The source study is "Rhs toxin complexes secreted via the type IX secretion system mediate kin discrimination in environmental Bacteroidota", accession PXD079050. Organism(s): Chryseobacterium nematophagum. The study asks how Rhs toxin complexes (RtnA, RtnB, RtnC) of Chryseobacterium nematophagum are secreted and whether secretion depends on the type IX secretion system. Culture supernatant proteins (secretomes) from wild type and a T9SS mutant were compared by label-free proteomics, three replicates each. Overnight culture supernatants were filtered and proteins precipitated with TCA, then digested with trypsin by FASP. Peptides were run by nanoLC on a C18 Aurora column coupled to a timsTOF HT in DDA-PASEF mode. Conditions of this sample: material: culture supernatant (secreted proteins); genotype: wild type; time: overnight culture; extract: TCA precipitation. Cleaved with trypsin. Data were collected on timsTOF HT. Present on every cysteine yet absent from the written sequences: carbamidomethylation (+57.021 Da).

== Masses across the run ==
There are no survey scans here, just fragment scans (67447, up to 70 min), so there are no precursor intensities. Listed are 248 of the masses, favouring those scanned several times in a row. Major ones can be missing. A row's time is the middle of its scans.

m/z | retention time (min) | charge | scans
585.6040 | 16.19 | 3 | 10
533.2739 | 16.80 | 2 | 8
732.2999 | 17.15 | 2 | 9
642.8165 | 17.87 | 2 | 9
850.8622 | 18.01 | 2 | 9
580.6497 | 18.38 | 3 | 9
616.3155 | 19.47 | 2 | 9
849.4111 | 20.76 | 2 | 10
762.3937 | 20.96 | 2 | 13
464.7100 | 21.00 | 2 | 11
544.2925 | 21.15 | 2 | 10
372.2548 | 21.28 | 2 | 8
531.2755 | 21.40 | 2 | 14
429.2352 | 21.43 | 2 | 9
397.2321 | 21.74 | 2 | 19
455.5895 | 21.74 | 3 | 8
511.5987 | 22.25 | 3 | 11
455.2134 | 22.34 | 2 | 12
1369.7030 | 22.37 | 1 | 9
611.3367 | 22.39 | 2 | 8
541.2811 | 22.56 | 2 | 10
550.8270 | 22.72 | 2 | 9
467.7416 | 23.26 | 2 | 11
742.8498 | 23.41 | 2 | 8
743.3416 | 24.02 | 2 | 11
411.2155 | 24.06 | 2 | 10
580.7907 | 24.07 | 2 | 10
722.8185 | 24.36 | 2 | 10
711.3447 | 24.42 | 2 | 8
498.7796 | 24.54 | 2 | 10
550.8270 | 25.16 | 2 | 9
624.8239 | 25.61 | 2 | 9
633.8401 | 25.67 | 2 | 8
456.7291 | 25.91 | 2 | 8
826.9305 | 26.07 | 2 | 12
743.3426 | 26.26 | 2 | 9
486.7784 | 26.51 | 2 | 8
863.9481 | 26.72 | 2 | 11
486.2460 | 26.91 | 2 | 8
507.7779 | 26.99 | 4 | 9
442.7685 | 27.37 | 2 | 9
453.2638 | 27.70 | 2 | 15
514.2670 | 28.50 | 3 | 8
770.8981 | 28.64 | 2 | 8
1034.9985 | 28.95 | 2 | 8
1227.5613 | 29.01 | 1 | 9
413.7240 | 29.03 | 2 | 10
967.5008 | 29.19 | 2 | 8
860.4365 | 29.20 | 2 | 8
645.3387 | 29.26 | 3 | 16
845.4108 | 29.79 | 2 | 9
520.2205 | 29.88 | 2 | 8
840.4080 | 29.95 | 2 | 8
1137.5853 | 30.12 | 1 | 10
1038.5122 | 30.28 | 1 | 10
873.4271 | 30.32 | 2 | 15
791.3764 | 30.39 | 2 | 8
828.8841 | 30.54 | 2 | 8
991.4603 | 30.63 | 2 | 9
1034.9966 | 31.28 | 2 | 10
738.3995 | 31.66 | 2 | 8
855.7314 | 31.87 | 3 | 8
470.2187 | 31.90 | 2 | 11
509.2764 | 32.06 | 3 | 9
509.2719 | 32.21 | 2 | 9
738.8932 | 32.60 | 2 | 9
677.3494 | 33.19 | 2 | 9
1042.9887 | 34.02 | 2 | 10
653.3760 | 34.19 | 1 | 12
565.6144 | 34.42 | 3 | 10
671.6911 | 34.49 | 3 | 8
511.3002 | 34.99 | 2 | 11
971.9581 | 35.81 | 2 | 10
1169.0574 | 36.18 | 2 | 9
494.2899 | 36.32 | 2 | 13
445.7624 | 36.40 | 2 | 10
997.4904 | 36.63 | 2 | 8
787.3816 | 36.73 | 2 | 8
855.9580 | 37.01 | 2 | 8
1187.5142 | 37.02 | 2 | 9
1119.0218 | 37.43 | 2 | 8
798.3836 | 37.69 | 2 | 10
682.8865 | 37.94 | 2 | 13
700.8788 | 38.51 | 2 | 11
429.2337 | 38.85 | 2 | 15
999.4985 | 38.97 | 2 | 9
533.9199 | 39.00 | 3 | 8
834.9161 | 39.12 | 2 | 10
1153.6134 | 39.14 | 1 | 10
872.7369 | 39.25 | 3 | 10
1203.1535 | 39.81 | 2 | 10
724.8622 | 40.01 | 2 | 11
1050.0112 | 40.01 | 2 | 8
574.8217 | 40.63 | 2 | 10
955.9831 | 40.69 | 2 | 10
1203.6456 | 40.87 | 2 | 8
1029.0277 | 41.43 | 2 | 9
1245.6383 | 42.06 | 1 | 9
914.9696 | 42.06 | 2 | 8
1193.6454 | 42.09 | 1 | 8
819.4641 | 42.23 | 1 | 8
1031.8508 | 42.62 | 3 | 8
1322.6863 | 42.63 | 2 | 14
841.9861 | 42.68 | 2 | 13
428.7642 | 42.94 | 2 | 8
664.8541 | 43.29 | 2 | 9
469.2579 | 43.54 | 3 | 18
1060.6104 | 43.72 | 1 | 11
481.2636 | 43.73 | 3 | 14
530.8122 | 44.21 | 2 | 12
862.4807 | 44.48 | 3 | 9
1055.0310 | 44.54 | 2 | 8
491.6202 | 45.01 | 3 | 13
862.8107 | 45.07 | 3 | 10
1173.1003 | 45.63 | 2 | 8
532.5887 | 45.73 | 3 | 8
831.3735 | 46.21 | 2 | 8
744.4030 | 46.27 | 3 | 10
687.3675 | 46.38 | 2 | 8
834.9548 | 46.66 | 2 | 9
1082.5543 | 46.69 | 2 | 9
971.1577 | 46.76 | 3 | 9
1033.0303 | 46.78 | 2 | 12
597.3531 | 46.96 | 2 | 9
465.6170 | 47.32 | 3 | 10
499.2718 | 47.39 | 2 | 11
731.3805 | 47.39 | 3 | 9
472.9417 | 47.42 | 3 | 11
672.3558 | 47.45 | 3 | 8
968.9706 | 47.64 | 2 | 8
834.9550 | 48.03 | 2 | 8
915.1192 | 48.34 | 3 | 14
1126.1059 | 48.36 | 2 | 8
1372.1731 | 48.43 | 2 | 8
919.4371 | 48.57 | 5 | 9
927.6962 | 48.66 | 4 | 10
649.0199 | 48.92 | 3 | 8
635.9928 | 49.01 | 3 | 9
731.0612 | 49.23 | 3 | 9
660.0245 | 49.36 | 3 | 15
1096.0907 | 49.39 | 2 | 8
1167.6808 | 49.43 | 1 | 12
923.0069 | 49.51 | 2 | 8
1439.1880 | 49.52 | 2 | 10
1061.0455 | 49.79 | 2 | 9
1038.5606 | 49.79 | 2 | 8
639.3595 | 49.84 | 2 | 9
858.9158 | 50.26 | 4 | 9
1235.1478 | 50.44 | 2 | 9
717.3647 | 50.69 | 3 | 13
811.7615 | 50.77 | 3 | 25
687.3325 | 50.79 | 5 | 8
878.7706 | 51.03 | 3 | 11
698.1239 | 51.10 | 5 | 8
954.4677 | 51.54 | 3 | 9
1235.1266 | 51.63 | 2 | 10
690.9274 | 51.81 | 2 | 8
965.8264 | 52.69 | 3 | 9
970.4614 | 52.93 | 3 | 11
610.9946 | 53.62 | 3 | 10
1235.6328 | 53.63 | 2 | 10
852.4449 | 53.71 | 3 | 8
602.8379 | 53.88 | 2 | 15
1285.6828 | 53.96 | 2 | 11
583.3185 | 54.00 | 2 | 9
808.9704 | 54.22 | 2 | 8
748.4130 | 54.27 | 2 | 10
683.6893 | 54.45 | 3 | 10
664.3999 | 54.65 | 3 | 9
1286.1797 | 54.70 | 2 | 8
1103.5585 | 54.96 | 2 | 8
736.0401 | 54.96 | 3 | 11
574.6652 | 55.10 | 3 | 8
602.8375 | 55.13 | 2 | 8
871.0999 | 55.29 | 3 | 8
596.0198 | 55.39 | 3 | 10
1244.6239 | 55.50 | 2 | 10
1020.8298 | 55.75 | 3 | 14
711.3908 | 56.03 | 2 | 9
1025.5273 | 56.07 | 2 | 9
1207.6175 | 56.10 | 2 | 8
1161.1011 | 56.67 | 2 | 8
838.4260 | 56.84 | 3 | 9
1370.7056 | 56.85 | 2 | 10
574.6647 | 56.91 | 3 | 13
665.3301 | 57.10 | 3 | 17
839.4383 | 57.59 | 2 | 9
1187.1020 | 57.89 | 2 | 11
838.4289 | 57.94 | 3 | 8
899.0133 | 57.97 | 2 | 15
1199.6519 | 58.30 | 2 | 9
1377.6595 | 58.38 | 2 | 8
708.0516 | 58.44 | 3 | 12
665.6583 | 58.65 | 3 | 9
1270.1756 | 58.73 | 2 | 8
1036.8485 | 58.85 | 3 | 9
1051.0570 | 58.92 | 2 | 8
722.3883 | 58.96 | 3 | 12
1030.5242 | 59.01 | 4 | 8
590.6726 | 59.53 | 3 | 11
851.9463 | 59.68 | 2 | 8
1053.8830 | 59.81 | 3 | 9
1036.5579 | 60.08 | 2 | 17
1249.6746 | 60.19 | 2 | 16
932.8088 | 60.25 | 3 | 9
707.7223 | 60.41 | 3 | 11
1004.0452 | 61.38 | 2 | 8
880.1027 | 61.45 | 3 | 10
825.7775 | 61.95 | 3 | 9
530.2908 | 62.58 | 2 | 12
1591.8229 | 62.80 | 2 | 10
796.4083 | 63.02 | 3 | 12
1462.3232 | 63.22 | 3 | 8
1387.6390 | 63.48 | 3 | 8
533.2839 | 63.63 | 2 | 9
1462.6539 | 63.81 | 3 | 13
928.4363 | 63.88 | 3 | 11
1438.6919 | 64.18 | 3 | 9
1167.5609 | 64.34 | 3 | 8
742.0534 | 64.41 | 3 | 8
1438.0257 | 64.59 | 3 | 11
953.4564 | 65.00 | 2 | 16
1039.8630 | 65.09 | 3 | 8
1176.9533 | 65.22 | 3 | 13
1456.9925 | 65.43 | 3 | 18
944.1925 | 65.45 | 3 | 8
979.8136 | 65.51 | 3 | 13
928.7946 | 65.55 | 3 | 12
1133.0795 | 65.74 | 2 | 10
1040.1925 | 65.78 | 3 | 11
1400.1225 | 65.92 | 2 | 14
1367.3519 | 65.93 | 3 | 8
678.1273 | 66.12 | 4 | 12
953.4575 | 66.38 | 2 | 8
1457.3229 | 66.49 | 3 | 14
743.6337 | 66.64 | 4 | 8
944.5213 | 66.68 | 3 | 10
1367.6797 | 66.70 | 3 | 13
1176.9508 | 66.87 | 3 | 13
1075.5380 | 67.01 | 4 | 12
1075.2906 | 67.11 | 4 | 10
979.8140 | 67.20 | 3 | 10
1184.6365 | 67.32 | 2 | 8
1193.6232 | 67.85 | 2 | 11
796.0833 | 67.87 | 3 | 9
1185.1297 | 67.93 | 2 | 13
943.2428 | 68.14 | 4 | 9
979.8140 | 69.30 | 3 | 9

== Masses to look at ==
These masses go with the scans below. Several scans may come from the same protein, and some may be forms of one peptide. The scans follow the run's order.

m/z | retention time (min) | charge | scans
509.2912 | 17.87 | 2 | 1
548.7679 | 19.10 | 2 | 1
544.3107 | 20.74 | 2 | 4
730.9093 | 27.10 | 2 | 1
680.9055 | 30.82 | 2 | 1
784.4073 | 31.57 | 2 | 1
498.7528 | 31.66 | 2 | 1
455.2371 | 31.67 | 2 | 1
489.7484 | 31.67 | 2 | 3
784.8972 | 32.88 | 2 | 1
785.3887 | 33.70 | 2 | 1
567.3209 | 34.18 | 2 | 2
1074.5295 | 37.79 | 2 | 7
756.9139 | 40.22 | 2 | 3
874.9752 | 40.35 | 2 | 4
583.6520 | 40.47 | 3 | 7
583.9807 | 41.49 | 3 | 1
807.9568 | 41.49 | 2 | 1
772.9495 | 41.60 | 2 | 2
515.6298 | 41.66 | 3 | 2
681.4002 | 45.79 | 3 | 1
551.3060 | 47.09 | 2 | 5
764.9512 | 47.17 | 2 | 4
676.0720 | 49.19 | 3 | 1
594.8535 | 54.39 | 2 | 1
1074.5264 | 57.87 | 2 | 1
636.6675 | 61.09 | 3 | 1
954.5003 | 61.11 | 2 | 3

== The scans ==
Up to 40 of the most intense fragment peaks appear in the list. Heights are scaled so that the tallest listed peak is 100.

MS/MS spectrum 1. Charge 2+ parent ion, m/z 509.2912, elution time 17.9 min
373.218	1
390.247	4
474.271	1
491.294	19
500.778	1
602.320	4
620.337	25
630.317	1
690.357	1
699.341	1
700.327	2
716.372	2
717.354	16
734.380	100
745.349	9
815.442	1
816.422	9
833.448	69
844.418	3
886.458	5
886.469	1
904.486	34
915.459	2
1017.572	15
Proposed sequence: LAVNETSKR
Confidence: near certain, 99%
Fragment ions:
ion	m/z
y3-NH3	373.22
y3	390.25
y4-NH3	474.27
y4	491.29
precursor-NH3^2	500.78
y5-H2O	602.32
y5	620.34
y6-H2O	716.37
y6-NH3	717.35
y6	734.38
y7-H2O	815.44
y7-NH3	816.42
y7	833.45
y8-H2O	886.47
y8	904.49
precursor	1017.57

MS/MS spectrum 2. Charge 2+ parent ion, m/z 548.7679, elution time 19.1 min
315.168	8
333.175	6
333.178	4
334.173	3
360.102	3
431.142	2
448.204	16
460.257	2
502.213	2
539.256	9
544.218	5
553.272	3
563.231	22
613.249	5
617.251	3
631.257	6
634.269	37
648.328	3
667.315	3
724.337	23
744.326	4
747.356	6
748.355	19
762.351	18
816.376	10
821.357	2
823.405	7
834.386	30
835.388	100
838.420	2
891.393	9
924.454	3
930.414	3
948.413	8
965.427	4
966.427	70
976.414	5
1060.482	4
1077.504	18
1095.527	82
Proposed sequence: GNTVGNYTNR with an M+1 precursor
Confidence: very likely, 85%
Fragment ions:
ion	m/z
precursor-H2O^2	539.26
y4	553.27
y5	667.32
y6	724.34
y7	823.41
y8	924.45

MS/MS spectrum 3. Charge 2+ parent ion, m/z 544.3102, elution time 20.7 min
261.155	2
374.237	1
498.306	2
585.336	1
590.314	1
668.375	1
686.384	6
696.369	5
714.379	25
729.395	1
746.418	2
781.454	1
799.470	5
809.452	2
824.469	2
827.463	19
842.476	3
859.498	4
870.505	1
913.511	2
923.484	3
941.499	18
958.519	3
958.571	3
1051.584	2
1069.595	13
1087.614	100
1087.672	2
Proposed sequence: EVLRSEINK
Confidence: near certain, 99%
Fragment ions:
ion	m/z
y2	261.16
y3	374.24
b4	498.31
b5	585.34
y5	590.31
a6	686.38
b6-H2O	696.37
b6	714.38
y6-NH3	729.40
y6	746.42
a7	799.47
b7-H2O	809.45
b7	827.46
y7-NH3	842.48
y7	859.50
a8	913.51
b8-H2O	923.48
b8	941.50
y8	958.57
precursor	1087.61

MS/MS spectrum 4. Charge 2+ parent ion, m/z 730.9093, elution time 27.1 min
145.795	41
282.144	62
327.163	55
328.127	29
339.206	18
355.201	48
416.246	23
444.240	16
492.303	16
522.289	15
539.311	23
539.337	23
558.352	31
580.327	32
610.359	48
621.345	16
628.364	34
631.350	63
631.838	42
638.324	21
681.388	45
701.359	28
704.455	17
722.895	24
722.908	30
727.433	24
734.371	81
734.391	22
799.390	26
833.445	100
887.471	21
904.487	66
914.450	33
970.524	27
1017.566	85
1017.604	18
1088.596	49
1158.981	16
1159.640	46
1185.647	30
Compared with scan 1, this peptide measures about 443.24 Da heavier. The peaks in common include that scan's y6, y7 and y8.
Proposed sequence: TVTAALAVNETSKR
Confidence: near certain, 99%
Fragment ions:
ion	m/z
b4-H2O	355.20
a5	416.25
b5	444.24
b6-H2O	539.31
y11^2	580.33
b7-H2O	610.36
b7	628.36
b8	727.43
y6	734.37
y7	833.45
y8-NH3	887.47
y8	904.49
b10	970.52
y9	1017.57
y10	1088.60
y11	1159.64

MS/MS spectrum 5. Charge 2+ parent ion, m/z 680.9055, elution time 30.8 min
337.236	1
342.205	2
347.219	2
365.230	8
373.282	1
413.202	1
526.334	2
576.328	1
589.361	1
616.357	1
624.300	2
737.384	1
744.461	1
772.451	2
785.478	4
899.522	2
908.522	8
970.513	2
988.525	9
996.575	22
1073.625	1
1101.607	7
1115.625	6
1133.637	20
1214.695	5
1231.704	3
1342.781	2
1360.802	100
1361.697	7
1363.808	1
Proposed sequence: KVHPNPVTDILK
Confidence: near certain, 99%
Fragment ions:
ion	m/z
a3	337.24
internal DIL	342.21
b3-H2O	347.22
b3	365.23
y3	373.28
internal PVTD	413.20
b5	576.33
y5	589.36
internal PNPVTD	624.30
b7	772.45
y7	785.48
y8	899.52
b9-H2O	970.51
b9	988.53
y9	996.58
b10	1101.61
y10-H2O	1115.63
y10	1133.64
b11	1214.70
precursor	1360.80

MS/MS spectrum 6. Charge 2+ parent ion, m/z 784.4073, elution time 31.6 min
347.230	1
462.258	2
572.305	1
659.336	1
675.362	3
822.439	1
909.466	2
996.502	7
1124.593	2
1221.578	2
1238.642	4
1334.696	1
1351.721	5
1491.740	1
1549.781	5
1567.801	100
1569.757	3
Proposed sequence: SEINKSSFNVDLSK
Confidence: near certain, 99%
Fragment ions:
ion	m/z
y3	347.23
y4	462.26
b5	572.31
b6	659.34
y6	675.36
y7	822.44
y8	909.47
y9	996.50
y10	1124.59
b11	1221.58
y11	1238.64
y12-NH3	1334.70
y12	1351.72
precursor	1567.80

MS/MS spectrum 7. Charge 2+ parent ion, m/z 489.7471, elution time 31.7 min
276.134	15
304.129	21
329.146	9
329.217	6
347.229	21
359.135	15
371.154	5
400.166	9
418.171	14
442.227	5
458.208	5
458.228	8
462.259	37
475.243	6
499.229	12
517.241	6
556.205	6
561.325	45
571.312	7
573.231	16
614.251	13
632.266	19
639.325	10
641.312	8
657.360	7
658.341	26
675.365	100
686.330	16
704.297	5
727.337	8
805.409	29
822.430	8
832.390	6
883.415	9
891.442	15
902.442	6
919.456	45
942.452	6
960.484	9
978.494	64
Compared with scan 6, this peptide measures about 589.32 Da lighter. Recurring here: that scan's y3, y4, y6 and y7. Moved by the same mass: that scan's b11 to 632.27 (b6 here).
Proposed sequence: SS[Dehydrated]FNVDLSK
Confidence: likely, 65%
Other candidates: S[Dehydrated]SFNVDLSK (long shot, 25%)
Too few site-determining ions to place the modification firmly.
Fragment ions for the leading candidate:
ion	m/z
a3	276.13
b3	304.13
internal NVD	329.15
y3-H2O	329.22
y3	347.23
b4-H2O	400.17
b4	418.17
internal NVDL	442.23
y4	462.26
b5-H2O	499.23
b5	517.24
y5	561.33
b6-H2O	614.25
b6	632.27
y6-H2O	657.36
y6-NH3	658.34
y6	675.37
b7-H2O	727.34
y7-NH3	805.41
y7	822.43
b8	832.39
precursor	978.49

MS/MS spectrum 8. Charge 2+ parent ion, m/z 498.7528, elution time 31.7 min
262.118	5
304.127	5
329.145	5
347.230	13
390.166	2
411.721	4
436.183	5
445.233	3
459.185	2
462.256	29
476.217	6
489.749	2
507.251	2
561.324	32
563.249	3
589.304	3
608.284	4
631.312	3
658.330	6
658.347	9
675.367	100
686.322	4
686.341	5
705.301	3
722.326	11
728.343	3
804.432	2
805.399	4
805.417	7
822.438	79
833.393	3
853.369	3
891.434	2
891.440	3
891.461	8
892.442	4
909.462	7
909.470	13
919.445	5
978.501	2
Relative to scan 6, the neutral mass is about 571.31 Da lighter. Recurring here: that scan's y3, y4, y6, y7 and y8.
Proposed sequence: SSFNVDLSK
Confidence: near certain, 99%
Fragment ions:
ion	m/z
internal FN	262.12
b3-H2O	304.13
internal NVD	329.15
y3	347.23
y7^2	411.72
b4	436.18
y4-NH3	445.23
y4	462.26
internal FNVD	476.22
precursor-H2O^2	489.75
y5	561.32
y6-NH3	658.35
y6	675.37
y7-H2O	804.43
y7-NH3	805.42
y7	822.44
y8-H2O	891.46
y8-NH3	892.44
y8	909.47

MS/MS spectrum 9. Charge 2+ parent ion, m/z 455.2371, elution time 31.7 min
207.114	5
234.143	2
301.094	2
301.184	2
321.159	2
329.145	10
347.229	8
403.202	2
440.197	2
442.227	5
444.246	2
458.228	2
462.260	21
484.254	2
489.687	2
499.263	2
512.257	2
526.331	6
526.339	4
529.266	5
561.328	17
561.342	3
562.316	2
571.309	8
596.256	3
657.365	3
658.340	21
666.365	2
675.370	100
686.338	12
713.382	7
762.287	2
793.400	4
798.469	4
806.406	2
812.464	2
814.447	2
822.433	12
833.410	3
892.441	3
Against scan 8, this peptide measures about 87.03 Da lighter. Shared peaks include that scan's y3, y4, y5, y6 and y7.
Proposed sequence: SFNVDLSK
Confidence: near certain, 99%
Fragment ions:
ion	m/z
a2	207.11
y2	234.14
a3	321.16
internal NVD	329.15
y3	347.23
y7-NH3^2	403.20
y4-H2O	444.25
y4	462.26
y5	561.33
y6-H2O	657.37
y6-NH3	658.34
y6	675.37
y7	822.43

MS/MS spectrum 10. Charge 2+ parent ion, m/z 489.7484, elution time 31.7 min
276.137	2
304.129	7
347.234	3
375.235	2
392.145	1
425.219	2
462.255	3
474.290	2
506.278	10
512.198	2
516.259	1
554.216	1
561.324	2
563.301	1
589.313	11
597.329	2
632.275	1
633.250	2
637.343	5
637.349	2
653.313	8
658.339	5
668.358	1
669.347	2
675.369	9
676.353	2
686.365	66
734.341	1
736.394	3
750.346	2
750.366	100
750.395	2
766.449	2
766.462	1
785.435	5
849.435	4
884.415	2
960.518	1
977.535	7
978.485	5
Proposed sequence: S[Dehydrated]SFNVDLSK
Confidence: long shot, 20%
Other candidates: SS[Dehydrated]FNVDLSK (long shot, 20%)
Too few site-determining ions to place the modification firmly.
Fragment ions for the leading candidate:
ion	m/z
a3	276.14
b3	304.13
y3	347.23
y4	462.26
y5	561.32
b6	632.28
y6-NH3	658.34
y6	675.37
precursor	978.49

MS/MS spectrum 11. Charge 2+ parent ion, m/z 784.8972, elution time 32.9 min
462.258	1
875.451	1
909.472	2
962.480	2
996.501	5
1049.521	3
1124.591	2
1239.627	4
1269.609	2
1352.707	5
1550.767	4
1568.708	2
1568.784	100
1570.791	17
Compared with scan 6, this peptide measures about 0.98 Da heavier. Recurring here: scan 6's y4, y8, y9 and y10. Moved by the same mass: scan 6's y11 to 1239.63, y12 to 1352.71.
Proposed sequence: SEIN[Deamidated]KSSFNVDLSK
Confidence: very likely, 90%
Fragment ions:
ion	m/z
y4	462.26
y8	909.47
y9	996.50
y10	1124.59
y11	1239.63
y12	1352.71
precursor	1568.78

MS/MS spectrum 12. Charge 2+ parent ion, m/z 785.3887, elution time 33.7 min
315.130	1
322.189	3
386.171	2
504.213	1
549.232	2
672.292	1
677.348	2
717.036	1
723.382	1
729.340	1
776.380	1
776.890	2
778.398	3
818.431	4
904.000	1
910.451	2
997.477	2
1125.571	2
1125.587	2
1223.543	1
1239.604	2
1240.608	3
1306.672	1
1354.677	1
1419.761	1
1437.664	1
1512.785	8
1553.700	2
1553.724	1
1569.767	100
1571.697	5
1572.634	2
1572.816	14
Against scan 11, the neutral mass is about 0.98 Da heavier. Shifted by that mass: scan 11's y8 to 910.45, y9 to 997.48, y10 to 1125.57, y11 to 1240.61.
Proposed sequence: SEIN[Deamidated]KSSFN[Deamidated]VDLSK
Confidence: very likely, 90%
Fragment ions:
ion	m/z
y12^2	677.35
b7-H2O	729.34
precursor-H2O^2	776.38
y8	910.45
y9	997.48
y10	1125.57
b11	1223.54
y11	1240.61
precursor	1569.77

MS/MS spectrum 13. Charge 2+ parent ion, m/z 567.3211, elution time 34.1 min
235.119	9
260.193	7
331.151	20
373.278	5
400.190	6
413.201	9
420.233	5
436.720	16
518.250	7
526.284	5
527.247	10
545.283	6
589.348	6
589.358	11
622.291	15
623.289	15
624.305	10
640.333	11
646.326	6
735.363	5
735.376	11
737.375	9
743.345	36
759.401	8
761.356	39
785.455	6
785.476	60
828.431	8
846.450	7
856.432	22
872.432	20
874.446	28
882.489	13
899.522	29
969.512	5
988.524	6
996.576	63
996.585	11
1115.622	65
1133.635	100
Relative to scan 5, the neutral mass is about 227.17 Da lighter. Shared peaks include that scan's y3, y5, y7, y8 and y9. Moved by the same mass: scan 5's b7 to 545.28 (b5 here), b9 to 761.36 (b7 here), b10 to 874.45 (b8 here).
Proposed sequence: HPNPVTDILK
Confidence: near certain, 99%
Fragment ions:
ion	m/z
b2	235.12
y2	260.19
b3-H2O	331.15
y3	373.28
internal PVTD	413.20
internal PVTDI	526.28
b5	545.28
y5	589.36
b6	646.33
b7-H2O	743.35
b7	761.36
y7	785.48
a8	846.45
b8-H2O	856.43
b8	874.45
y8-NH3	882.49
y8	899.52
b9-H2O	969.51
y9	996.58
precursor	1133.64

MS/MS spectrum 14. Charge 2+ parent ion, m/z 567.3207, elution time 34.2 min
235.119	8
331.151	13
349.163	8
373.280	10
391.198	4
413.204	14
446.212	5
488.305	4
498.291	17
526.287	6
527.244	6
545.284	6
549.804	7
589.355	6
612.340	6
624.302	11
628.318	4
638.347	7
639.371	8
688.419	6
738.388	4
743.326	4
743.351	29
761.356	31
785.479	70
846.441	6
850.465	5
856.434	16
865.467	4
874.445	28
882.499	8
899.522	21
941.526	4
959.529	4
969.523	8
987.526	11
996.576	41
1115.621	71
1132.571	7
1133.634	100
Same precursor as scan 13 and at about the same time. The peaks in common include scan 13's b5, b7, b8, y3, y5, y7, y8 and y9.
Proposed sequence: HPNPVTDILK
Confidence: near certain, 99%
Fragment ions:
ion	m/z
b2	235.12
b3-H2O	331.15
b3	349.16
y3	373.28
internal PVTD	413.20
b4	446.21
y4	488.31
internal PVTDI	526.29
b5	545.28
y5	589.36
internal PNPVTD	624.30
b6-H2O	628.32
internal PVTDIL	639.37
y6	688.42
b7-H2O	743.35
b7	761.36
y7	785.48
a8	846.44
b8-H2O	856.43
b8	874.45
y8-NH3	882.50
y8	899.52
a9	959.53
b9-H2O	969.52
b9	987.53
y9	996.58
precursor	1133.63

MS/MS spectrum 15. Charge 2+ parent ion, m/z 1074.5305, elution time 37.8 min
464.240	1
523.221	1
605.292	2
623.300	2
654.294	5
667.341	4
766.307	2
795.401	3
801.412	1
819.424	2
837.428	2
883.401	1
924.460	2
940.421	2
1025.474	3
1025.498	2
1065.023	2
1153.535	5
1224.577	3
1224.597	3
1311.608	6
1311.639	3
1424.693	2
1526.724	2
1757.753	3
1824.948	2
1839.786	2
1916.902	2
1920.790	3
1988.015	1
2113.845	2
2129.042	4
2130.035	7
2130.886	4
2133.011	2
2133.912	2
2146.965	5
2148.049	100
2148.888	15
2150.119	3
Proposed sequence: LTSGTYTLSAQTEQGFQSTK
Confidence: very likely, 90%
Fragment ions:
ion	m/z
b6-H2O	605.29
b6	623.30
y6	667.34
y7	795.40
b8-H2O	819.42
b8	837.43
b9	924.46
y9	1025.47
y10	1153.54
y11	1224.58
b12	1224.60
y12	1311.61
y13	1424.69

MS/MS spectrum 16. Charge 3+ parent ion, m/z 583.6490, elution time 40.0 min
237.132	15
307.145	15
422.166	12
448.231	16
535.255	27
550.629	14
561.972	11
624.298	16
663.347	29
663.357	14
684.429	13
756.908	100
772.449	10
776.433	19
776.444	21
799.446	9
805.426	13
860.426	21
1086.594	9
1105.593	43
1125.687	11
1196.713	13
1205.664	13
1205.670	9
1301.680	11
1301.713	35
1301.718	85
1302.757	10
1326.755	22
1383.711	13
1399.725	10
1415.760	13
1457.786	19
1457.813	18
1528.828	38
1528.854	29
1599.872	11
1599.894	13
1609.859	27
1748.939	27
Proposed sequence: VHPNPVTDILKIDCK
Confidence: near certain, 99%
Fragment ions:
ion	m/z
b2	237.13
y2	307.15
y3	422.17
b4	448.23
y4	535.26
y14^3	550.63
internal PNPVTD	624.30
y5	663.35
y13^2	756.91
y6	776.43
b8	860.43
b10	1086.59
y9	1105.59
y11	1301.71
y12	1415.76
precursor	1748.94

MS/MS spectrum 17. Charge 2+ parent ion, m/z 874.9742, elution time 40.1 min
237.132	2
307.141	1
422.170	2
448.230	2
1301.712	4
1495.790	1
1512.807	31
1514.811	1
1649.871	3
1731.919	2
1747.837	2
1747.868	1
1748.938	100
Same neutral mass as scan 16, in a different charge state and at about the same time. Shared peaks include scan 16's b2, b4, y2, y3 and y11.
Proposed sequence: VHPNPVTDILKIDCK
Confidence: very likely, 90%
Fragment ions:
ion	m/z
b2	237.13
y2	307.14
y3	422.17
b4	448.23
y11	1301.71
y13-NH3	1495.79
y13	1512.81
y14	1649.87
precursor	1748.94

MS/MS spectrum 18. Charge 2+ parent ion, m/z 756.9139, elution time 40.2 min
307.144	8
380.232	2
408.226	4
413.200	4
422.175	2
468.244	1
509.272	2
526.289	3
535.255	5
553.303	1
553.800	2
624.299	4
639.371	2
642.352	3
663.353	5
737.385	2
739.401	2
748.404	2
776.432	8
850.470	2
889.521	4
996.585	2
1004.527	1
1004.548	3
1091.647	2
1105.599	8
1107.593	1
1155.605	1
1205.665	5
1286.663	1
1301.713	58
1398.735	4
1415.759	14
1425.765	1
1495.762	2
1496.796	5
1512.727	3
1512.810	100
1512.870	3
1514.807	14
Against scan 16, the neutral mass is about 236.11 Da lighter. Recurring here: that scan's y2, y3, y4, y5, y6, y9, y11 and y12. Shifted by that mass: scan 16's b8 to 624.30 (b6 here), b10 to 850.47 (b8 here).
Proposed sequence: PNPVTDILKIDCK
Confidence: near certain, 99%
Fragment ions:
ion	m/z
y2	307.14
a4	380.23
b4	408.23
y3	422.18
b5	509.27
internal PVTDI	526.29
y4	535.26
y9^2	553.30
b6	624.30
internal PVTDIL	639.37
y11-H2O^2	642.35
y5	663.35
b7	737.39
precursor-NH3^2	748.40
y6	776.43
b8	850.47
y7	889.52
y8	1004.55
b10	1091.65
y9	1105.60
y11	1301.71
y12-NH3	1398.74
y12	1415.76
precursor	1512.81

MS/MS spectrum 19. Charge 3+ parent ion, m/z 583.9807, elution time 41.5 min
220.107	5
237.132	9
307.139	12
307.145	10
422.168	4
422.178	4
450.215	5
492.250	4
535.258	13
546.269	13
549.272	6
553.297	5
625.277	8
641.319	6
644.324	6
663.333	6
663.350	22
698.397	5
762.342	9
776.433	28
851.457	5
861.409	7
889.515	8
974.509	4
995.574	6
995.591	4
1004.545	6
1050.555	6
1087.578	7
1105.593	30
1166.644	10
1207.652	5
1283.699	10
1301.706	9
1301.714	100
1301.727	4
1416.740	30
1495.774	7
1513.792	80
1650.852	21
Compared with scan 17, the neutral mass is about 0.99 Da heavier. The peaks in common include scan 17's b2, y2, y3 and y11. Moved by the same mass: that scan's y13 to 1513.79, y14 to 1650.85.
Proposed sequence: VHPN[Deamidated]PVTDILKIDCK
Confidence: near certain, 98%
Fragment ions:
ion	m/z
b2	237.13
y2	307.15
y3	422.17
y4	535.26
b5	546.27
y9^2	553.30
y5	663.35
y6	776.43
b8	861.41
y7	889.52
y8	1004.55
b10	1087.58
y9	1105.59
y11-H2O	1283.70
y11	1301.71
y12	1416.74
y13-H2O	1495.77
y13	1513.79
y14	1650.85

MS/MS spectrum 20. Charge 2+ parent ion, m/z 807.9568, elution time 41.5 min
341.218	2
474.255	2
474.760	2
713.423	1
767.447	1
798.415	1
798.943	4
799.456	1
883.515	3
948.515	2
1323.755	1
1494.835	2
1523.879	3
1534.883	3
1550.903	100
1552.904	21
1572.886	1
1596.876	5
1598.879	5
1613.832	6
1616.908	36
Proposed sequence: NIIVLDM[Oxidation]AGREVLR
Confidence: toss-up, 60%
Fragment ions:
ion	m/z
b3	341.22
y8^2	474.26
y8^2 isotope	474.76
b7-NH3	798.42
precursor-H2O^2	798.94
precursor-NH3^2	799.46
y8-CH4SO	883.52

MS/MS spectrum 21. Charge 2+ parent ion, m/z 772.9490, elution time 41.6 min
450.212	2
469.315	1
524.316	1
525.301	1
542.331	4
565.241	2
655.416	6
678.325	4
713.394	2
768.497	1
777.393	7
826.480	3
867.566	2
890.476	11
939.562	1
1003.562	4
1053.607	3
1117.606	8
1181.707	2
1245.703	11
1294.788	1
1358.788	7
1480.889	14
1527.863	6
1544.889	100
Proposed sequence: SVIKNIIVLDM[Oxidation]AGR
Confidence: near certain, 99%
Fragment ions:
ion	m/z
y4	450.21
internal IKNI	469.32
b5-H2O	524.32
b5-NH3	525.30
b5	542.33
y5	565.24
b6	655.42
y6	678.33
y7-CH4SO	713.39
b7	768.50
y7	777.39
y8-CH4SO	826.48
b8	867.57
y8	890.48
y9-CH4SO	939.56
y9	1003.56
y10-CH4SO	1053.61
y10	1117.61
y11-CH4SO	1181.71
y11	1245.70
y12-CH4SO	1294.79
y12	1358.79
precursor	1544.89

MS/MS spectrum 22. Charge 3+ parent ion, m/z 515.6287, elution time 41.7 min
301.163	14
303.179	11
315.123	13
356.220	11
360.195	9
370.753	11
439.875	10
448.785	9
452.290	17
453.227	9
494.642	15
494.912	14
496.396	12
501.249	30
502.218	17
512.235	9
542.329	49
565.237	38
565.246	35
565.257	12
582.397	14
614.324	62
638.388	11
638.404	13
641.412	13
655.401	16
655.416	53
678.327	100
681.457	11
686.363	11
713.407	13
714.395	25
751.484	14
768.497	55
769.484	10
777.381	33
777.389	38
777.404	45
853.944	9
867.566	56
Same neutral mass as scan 21, in a different charge state and at about the same time. The peaks in common include that scan's b5, b6, b7, b8, y5, y6 and y7.
Proposed sequence: SVIKNIIVLDM[Oxidation]AGR
Confidence: very likely, 90%
Fragment ions:
ion	m/z
y3	303.18
b5	542.33
y5	565.24
y6-CH4SO	614.32
b6-NH3	638.39
b6	655.42
y6	678.33
b7-NH3	751.48
b7	768.50
y7	777.39
b8	867.57

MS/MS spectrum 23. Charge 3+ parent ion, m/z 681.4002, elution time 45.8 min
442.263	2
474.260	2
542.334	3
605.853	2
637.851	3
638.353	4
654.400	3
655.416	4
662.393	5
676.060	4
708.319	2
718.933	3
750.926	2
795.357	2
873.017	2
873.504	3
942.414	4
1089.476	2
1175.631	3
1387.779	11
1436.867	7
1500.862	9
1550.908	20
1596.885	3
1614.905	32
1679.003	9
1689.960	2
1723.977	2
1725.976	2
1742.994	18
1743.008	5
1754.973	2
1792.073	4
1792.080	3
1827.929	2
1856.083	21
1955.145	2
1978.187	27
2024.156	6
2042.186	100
Relative to scan 21, the neutral mass is about 497.30 Da heavier. Shared peaks include that scan's b5 and b6. Shifted by that mass: scan 21's y6 to 1175.63 (y10 here), y8 to 1387.78 (y12 here), y9 to 1500.86 (y13 here), y10 to 1614.91 (y14 here), y11 to 1742.99 (y15 here).
Proposed sequence: SVIKNIIVLDM[Oxidation]AGREVLR
Confidence: near certain, 99%
Fragment ions:
ion	m/z
y8-CH4SO^2	442.26
y8^2	474.26
b5	542.33
y11-CH4SO^2	605.85
y11^2	637.85
y11^2 isotope	638.35
y5-H2O	654.40
b6	655.42
y13-CH4SO^2	718.93
y13^2	750.93
y10	1175.63
y12	1387.78
y13-CH4SO	1436.87
y13	1500.86
y14-CH4SO	1550.91
y14-H2O	1596.89
y14	1614.91
y15-CH4SO	1679.00
y15-NH3	1725.98
y15	1742.99
b16	1754.97
y16-CH4SO	1792.08
y16	1856.08
y17	1955.15
precursor	2042.19

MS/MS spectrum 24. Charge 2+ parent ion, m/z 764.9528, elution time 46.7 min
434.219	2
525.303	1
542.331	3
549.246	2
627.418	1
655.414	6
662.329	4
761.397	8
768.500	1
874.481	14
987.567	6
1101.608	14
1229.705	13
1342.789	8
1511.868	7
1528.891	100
Compared with scan 22, the neutral mass is about 15.97 Da lighter. Recurring here: that scan's b5, b6 and b7.
Proposed sequence: SVIKNIIVLDMAGR
Confidence: near certain, 99%
Fragment ions:
ion	m/z
y4	434.22
b5-NH3	525.30
b5	542.33
y5	549.25
a6	627.42
b6	655.41
y6	662.33
y7	761.40
b7	768.50
y8	874.48
y9	987.57
y10	1101.61
y11	1229.71
y12	1342.79
precursor	1528.89

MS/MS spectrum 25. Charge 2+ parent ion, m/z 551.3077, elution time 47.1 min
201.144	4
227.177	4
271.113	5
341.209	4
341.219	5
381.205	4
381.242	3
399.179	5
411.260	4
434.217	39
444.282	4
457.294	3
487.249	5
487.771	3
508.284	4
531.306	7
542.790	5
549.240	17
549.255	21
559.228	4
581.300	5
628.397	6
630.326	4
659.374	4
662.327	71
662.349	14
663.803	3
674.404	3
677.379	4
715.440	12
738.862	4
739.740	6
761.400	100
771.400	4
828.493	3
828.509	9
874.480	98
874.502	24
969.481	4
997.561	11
Against scan 24, this peptide measures about 427.29 Da lighter. Shared peaks include that scan's y4, y5, y6, y7 and y8. Moved by the same mass: scan 24's b7 to 341.22 (b3 here).
Proposed sequence: NIIVLDMAGR
Confidence: near certain, 99%
Fragment ions:
ion	m/z
internal II	227.18
b3	341.22
y7^2	381.21
y4	434.22
precursor-NH3^2	542.79
y5	549.24
y6	662.33
y7	761.40
y8	874.48

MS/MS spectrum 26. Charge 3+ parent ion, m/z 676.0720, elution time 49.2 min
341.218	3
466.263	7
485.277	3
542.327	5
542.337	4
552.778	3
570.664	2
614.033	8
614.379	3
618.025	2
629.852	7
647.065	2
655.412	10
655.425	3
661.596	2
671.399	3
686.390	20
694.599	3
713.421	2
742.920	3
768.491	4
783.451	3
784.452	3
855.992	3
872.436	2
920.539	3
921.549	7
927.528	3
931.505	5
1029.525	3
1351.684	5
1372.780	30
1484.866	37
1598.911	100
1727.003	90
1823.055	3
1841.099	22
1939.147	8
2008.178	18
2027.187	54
Against scan 23, the neutral mass is about 15.98 Da lighter. Recurring here: scan 23's b5 and b6. Moved by the same mass, divided by the ion's charge: scan 23's y8^2 to 466.26, y11^2 to 629.85, y13 to 1484.87, y13^2 to 742.92, y14 to 1598.91.
Proposed sequence: SVIKNIIVLDMAGREVLR
Confidence: very likely, 90%
Fragment ions:
ion	m/z
internal NII	341.22
y8^2	466.26
b5	542.33
y16^3	614.03
y11^2	629.85
b6	655.41
y12^2	686.39
y13^2	742.92
b7	768.49
y7-NH3	783.45
y16^2	920.54
y8	931.51
y9-NH3	1029.53
y13	1484.87
y14	1598.91
y15	1727.00
y16-NH3	1823.06
y17	1939.15

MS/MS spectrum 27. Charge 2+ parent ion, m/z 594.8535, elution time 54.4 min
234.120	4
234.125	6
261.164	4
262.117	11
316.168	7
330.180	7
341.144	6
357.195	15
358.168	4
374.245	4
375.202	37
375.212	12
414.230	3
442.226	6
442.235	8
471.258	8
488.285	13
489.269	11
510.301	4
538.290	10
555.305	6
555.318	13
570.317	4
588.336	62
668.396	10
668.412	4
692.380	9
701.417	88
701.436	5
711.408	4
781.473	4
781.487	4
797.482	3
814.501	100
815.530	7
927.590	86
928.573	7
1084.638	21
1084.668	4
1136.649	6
Proposed sequence: NFLLLVDNIK
Confidence: near certain, 99%
Fragment ions:
ion	m/z
a2	234.13
b2	262.12
b3-H2O	357.20
y3	374.25
b3	375.20
internal LVDN	442.23
b4-NH3	471.26
b4	488.29
y4	489.27
y5-H2O	570.32
y5	588.34
y6	701.42
y7-NH3	797.48
y7	814.50
y8	927.59

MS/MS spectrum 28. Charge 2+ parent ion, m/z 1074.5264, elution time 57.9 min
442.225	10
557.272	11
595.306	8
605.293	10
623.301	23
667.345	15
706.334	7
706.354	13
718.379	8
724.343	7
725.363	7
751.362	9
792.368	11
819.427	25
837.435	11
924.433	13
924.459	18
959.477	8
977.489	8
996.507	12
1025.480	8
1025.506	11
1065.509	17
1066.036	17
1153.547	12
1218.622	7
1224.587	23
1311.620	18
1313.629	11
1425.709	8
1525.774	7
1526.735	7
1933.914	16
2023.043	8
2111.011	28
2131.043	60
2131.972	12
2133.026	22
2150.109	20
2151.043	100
The same precursor as scan 15, but 20 min later. Recurring here: scan 15's b6, b8, b9, b12, y6, y9, y10 and y12.
Proposed sequence: LTSGTYTLSAQTEQGFQSTK
Confidence: very likely, 90%
Fragment ions:
ion	m/z
b5-H2O	442.23
a6	595.31
b6-H2O	605.29
b6	623.30
y6	667.35
b7-H2O	706.33
b7	724.34
b8-H2O	819.43
b8	837.44
y8	924.43
b9	924.46
b10-H2O	977.49
y9	1025.48
precursor-H2O^2	1065.51
y10	1153.55
b12	1224.59
y12	1311.62
y14	1525.77
y18	1933.91

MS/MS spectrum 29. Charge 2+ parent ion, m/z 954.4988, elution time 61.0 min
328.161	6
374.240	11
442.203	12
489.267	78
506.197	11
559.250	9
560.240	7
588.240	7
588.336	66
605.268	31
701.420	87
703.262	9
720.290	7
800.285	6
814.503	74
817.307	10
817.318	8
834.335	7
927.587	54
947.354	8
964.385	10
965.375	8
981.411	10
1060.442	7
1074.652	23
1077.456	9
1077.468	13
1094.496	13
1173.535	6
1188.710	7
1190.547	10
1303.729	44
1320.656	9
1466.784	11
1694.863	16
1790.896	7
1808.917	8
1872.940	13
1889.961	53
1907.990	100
Compared with scan 27, this peptide measures about 719.29 Da heavier. Recurring here: scan 27's y3, y4, y5, y6, y7 and y8. Moved by the same mass: scan 27's b2 to 981.41 (b8 here), b3 to 1094.50 (b9 here).
Proposed sequence: VNNNYDNFLLLVDNIK
Confidence: near certain, 99%
Fragment ions:
ion	m/z
b3	328.16
y3	374.24
b4	442.20
y4	489.27
internal NNNY	506.20
b5-NH3	588.24
y5	588.34
b5	605.27
y6	701.42
b6-NH3	703.26
b6	720.29
y7	814.50
b7-NH3	817.31
b7	834.34
y8	927.59
b8-NH3	964.39
b8	981.41
y9	1074.65
b9-NH3	1077.47
b9	1094.50
y10	1188.71
b10-NH3	1190.55
y11	1303.73
b11	1320.66
y12	1466.78
y14	1694.86
y15-H2O	1790.90
y15	1808.92
precursor	1907.99

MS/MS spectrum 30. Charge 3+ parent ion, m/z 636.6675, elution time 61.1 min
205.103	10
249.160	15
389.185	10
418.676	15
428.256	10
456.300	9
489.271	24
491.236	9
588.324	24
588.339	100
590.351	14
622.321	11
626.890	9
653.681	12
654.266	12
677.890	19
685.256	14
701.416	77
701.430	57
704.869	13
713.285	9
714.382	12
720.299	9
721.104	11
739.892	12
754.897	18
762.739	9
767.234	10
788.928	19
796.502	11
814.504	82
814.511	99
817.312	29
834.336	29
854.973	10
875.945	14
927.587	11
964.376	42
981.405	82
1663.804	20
Same neutral mass as scan 29, in a different charge state and at about the same time. Recurring here: scan 29's b6, b7, b8, y4, y5, y6, y7 and y8.
Proposed sequence: VNNNYDNFLLLVDNIK
Confidence: very likely, 90%
Fragment ions:
ion	m/z
y4	489.27
y5	588.34
y6	701.42
b6	720.30
y7-H2O	796.50
y7	814.50
b7-NH3	817.31
b7	834.34
y8	927.59
b8-NH3	964.38
b8	981.41

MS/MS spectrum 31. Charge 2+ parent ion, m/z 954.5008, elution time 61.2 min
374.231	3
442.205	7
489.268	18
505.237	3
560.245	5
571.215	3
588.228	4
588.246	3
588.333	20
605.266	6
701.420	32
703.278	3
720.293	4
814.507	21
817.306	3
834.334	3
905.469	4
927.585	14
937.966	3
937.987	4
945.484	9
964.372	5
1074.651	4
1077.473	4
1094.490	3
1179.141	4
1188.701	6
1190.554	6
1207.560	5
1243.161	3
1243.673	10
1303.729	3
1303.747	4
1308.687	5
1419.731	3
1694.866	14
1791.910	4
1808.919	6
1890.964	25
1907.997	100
Same precursor as scan 29 and at about the same time. The peaks in common include scan 29's y6, y7, y8, y9, y10, y11, y14 and y15.
Proposed sequence: VNNNYDNFLLLVDNIK
Confidence: near certain, 99%
Fragment ions:
ion	m/z
b4	442.21
y4	489.27
b5-NH3	588.25
y5	588.33
b5	605.27
y6	701.42
b6-NH3	703.28
b6	720.29
y7	814.51
b7-NH3	817.31
b7	834.33
y8	927.59
precursor-H2O^2	945.48
b8-NH3	964.37
y9	1074.65
b9-NH3	1077.47
b9	1094.49
y10	1188.70
b10-NH3	1190.55
b10	1207.56
y11	1303.73
b12	1419.73
y14	1694.87
y15-NH3	1791.91
y15	1808.92
precursor	1908.00

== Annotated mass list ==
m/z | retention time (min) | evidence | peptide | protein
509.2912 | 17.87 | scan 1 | LAVNETSKR | T9SS C-terminal target domain-containing protein (A0A3M7L6I6)
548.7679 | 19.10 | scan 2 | GNTVGNYTNR with an M+1 precursor | T9SS C-terminal target domain-containing protein (A0A3M7L6I6)
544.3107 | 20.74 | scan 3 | EVLRSEINK | T9SS C-terminal target domain-containing protein (A0A3M7L6I6)
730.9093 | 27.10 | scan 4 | TVTAALAVNETSKR | T9SS C-terminal target domain-containing protein (A0A3M7L6I6)
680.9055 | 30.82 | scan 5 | KVHPNPVTDILK | T9SS C-terminal target domain-containing protein (A0A3M7L6I6)
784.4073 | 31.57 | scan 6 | SEINKSSFNVDLSK | T9SS C-terminal target domain-containing protein (A0A3M7L6I6)
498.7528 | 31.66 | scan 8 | SSFNVDLSK | T9SS C-terminal target domain-containing protein (A0A3M7L6I6)
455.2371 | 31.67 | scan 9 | SFNVDLSK | T9SS C-terminal target domain-containing protein (A0A3M7L6I6)
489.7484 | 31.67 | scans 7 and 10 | SS[Dehydrated]FNVDLSK (site uncertain) | T9SS C-terminal target domain-containing protein (A0A3M7L6I6)
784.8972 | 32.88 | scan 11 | SEIN[Deamidated]KSSFNVDLSK | T9SS C-terminal target domain-containing protein (A0A3M7L6I6)
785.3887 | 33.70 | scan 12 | SEIN[Deamidated]KSSFN[Deamidated]VDLSK | T9SS C-terminal target domain-containing protein (A0A3M7L6I6)
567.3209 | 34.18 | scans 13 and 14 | HPNPVTDILK | T9SS C-terminal target domain-containing protein (A0A3M7L6I6)
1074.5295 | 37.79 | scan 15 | LTSGTYTLSAQTEQGFQSTK | T9SS C-terminal target domain-containing protein (A0A3M7L6I6)
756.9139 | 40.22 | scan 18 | PNPVTDILKIDCK | T9SS C-terminal target domain-containing protein (A0A3M7L6I6)
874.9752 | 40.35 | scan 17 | VHPNPVTDILKIDCK | T9SS C-terminal target domain-containing protein (A0A3M7L6I6)
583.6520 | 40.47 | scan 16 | VHPNPVTDILKIDCK | T9SS C-terminal target domain-containing protein (A0A3M7L6I6)
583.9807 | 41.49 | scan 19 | VHPN[Deamidated]PVTDILKIDCK | T9SS C-terminal target domain-containing protein (A0A3M7L6I6)
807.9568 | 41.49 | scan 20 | NIIVLDM[Oxidation]AGREVLR (uncertain) | T9SS C-terminal target domain-containing protein (A0A3M7L6I6), if the peptide is right
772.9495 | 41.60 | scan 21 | SVIKNIIVLDM[Oxidation]AGR | T9SS C-terminal target domain-containing protein (A0A3M7L6I6)
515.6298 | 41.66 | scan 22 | SVIKNIIVLDM[Oxidation]AGR | T9SS C-terminal target domain-containing protein (A0A3M7L6I6)
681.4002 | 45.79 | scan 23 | SVIKNIIVLDM[Oxidation]AGREVLR | T9SS C-terminal target domain-containing protein (A0A3M7L6I6)
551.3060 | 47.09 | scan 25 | NIIVLDMAGR | T9SS C-terminal target domain-containing protein (A0A3M7L6I6)
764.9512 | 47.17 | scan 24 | SVIKNIIVLDMAGR | T9SS C-terminal target domain-containing protein (A0A3M7L6I6)
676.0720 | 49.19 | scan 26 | SVIKNIIVLDMAGREVLR | T9SS C-terminal target domain-containing protein (A0A3M7L6I6)
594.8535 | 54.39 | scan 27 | NFLLLVDNIK | T9SS C-terminal target domain-containing protein (A0A3M7L6I6)
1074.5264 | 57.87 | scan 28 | LTSGTYTLSAQTEQGFQSTK | T9SS C-terminal target domain-containing protein (A0A3M7L6I6)
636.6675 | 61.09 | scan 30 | VNNNYDNFLLLVDNIK | T9SS C-terminal target domain-containing protein (A0A3M7L6I6)
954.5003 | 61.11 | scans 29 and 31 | VNNNYDNFLLLVDNIK | T9SS C-terminal target domain-containing protein (A0A3M7L6I6)

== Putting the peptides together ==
- Scans 1, 2, 3, 4, 5, 6, 7, 8, 9, 11, 12, 13, 14, 15, 16, 17, 18, 19, 21, 22, 23, 24, 25, 26, 27, 28, 29, 30 and 31: 17 peptides of T9SS C-terminal target domain-containing protein (D1632_11970, A0A3M7L6I6). These scans cover residues 172-187, 260-269, 352-365 and 370-437 of its 441 residues. Scans 10 and 20 may belong here too.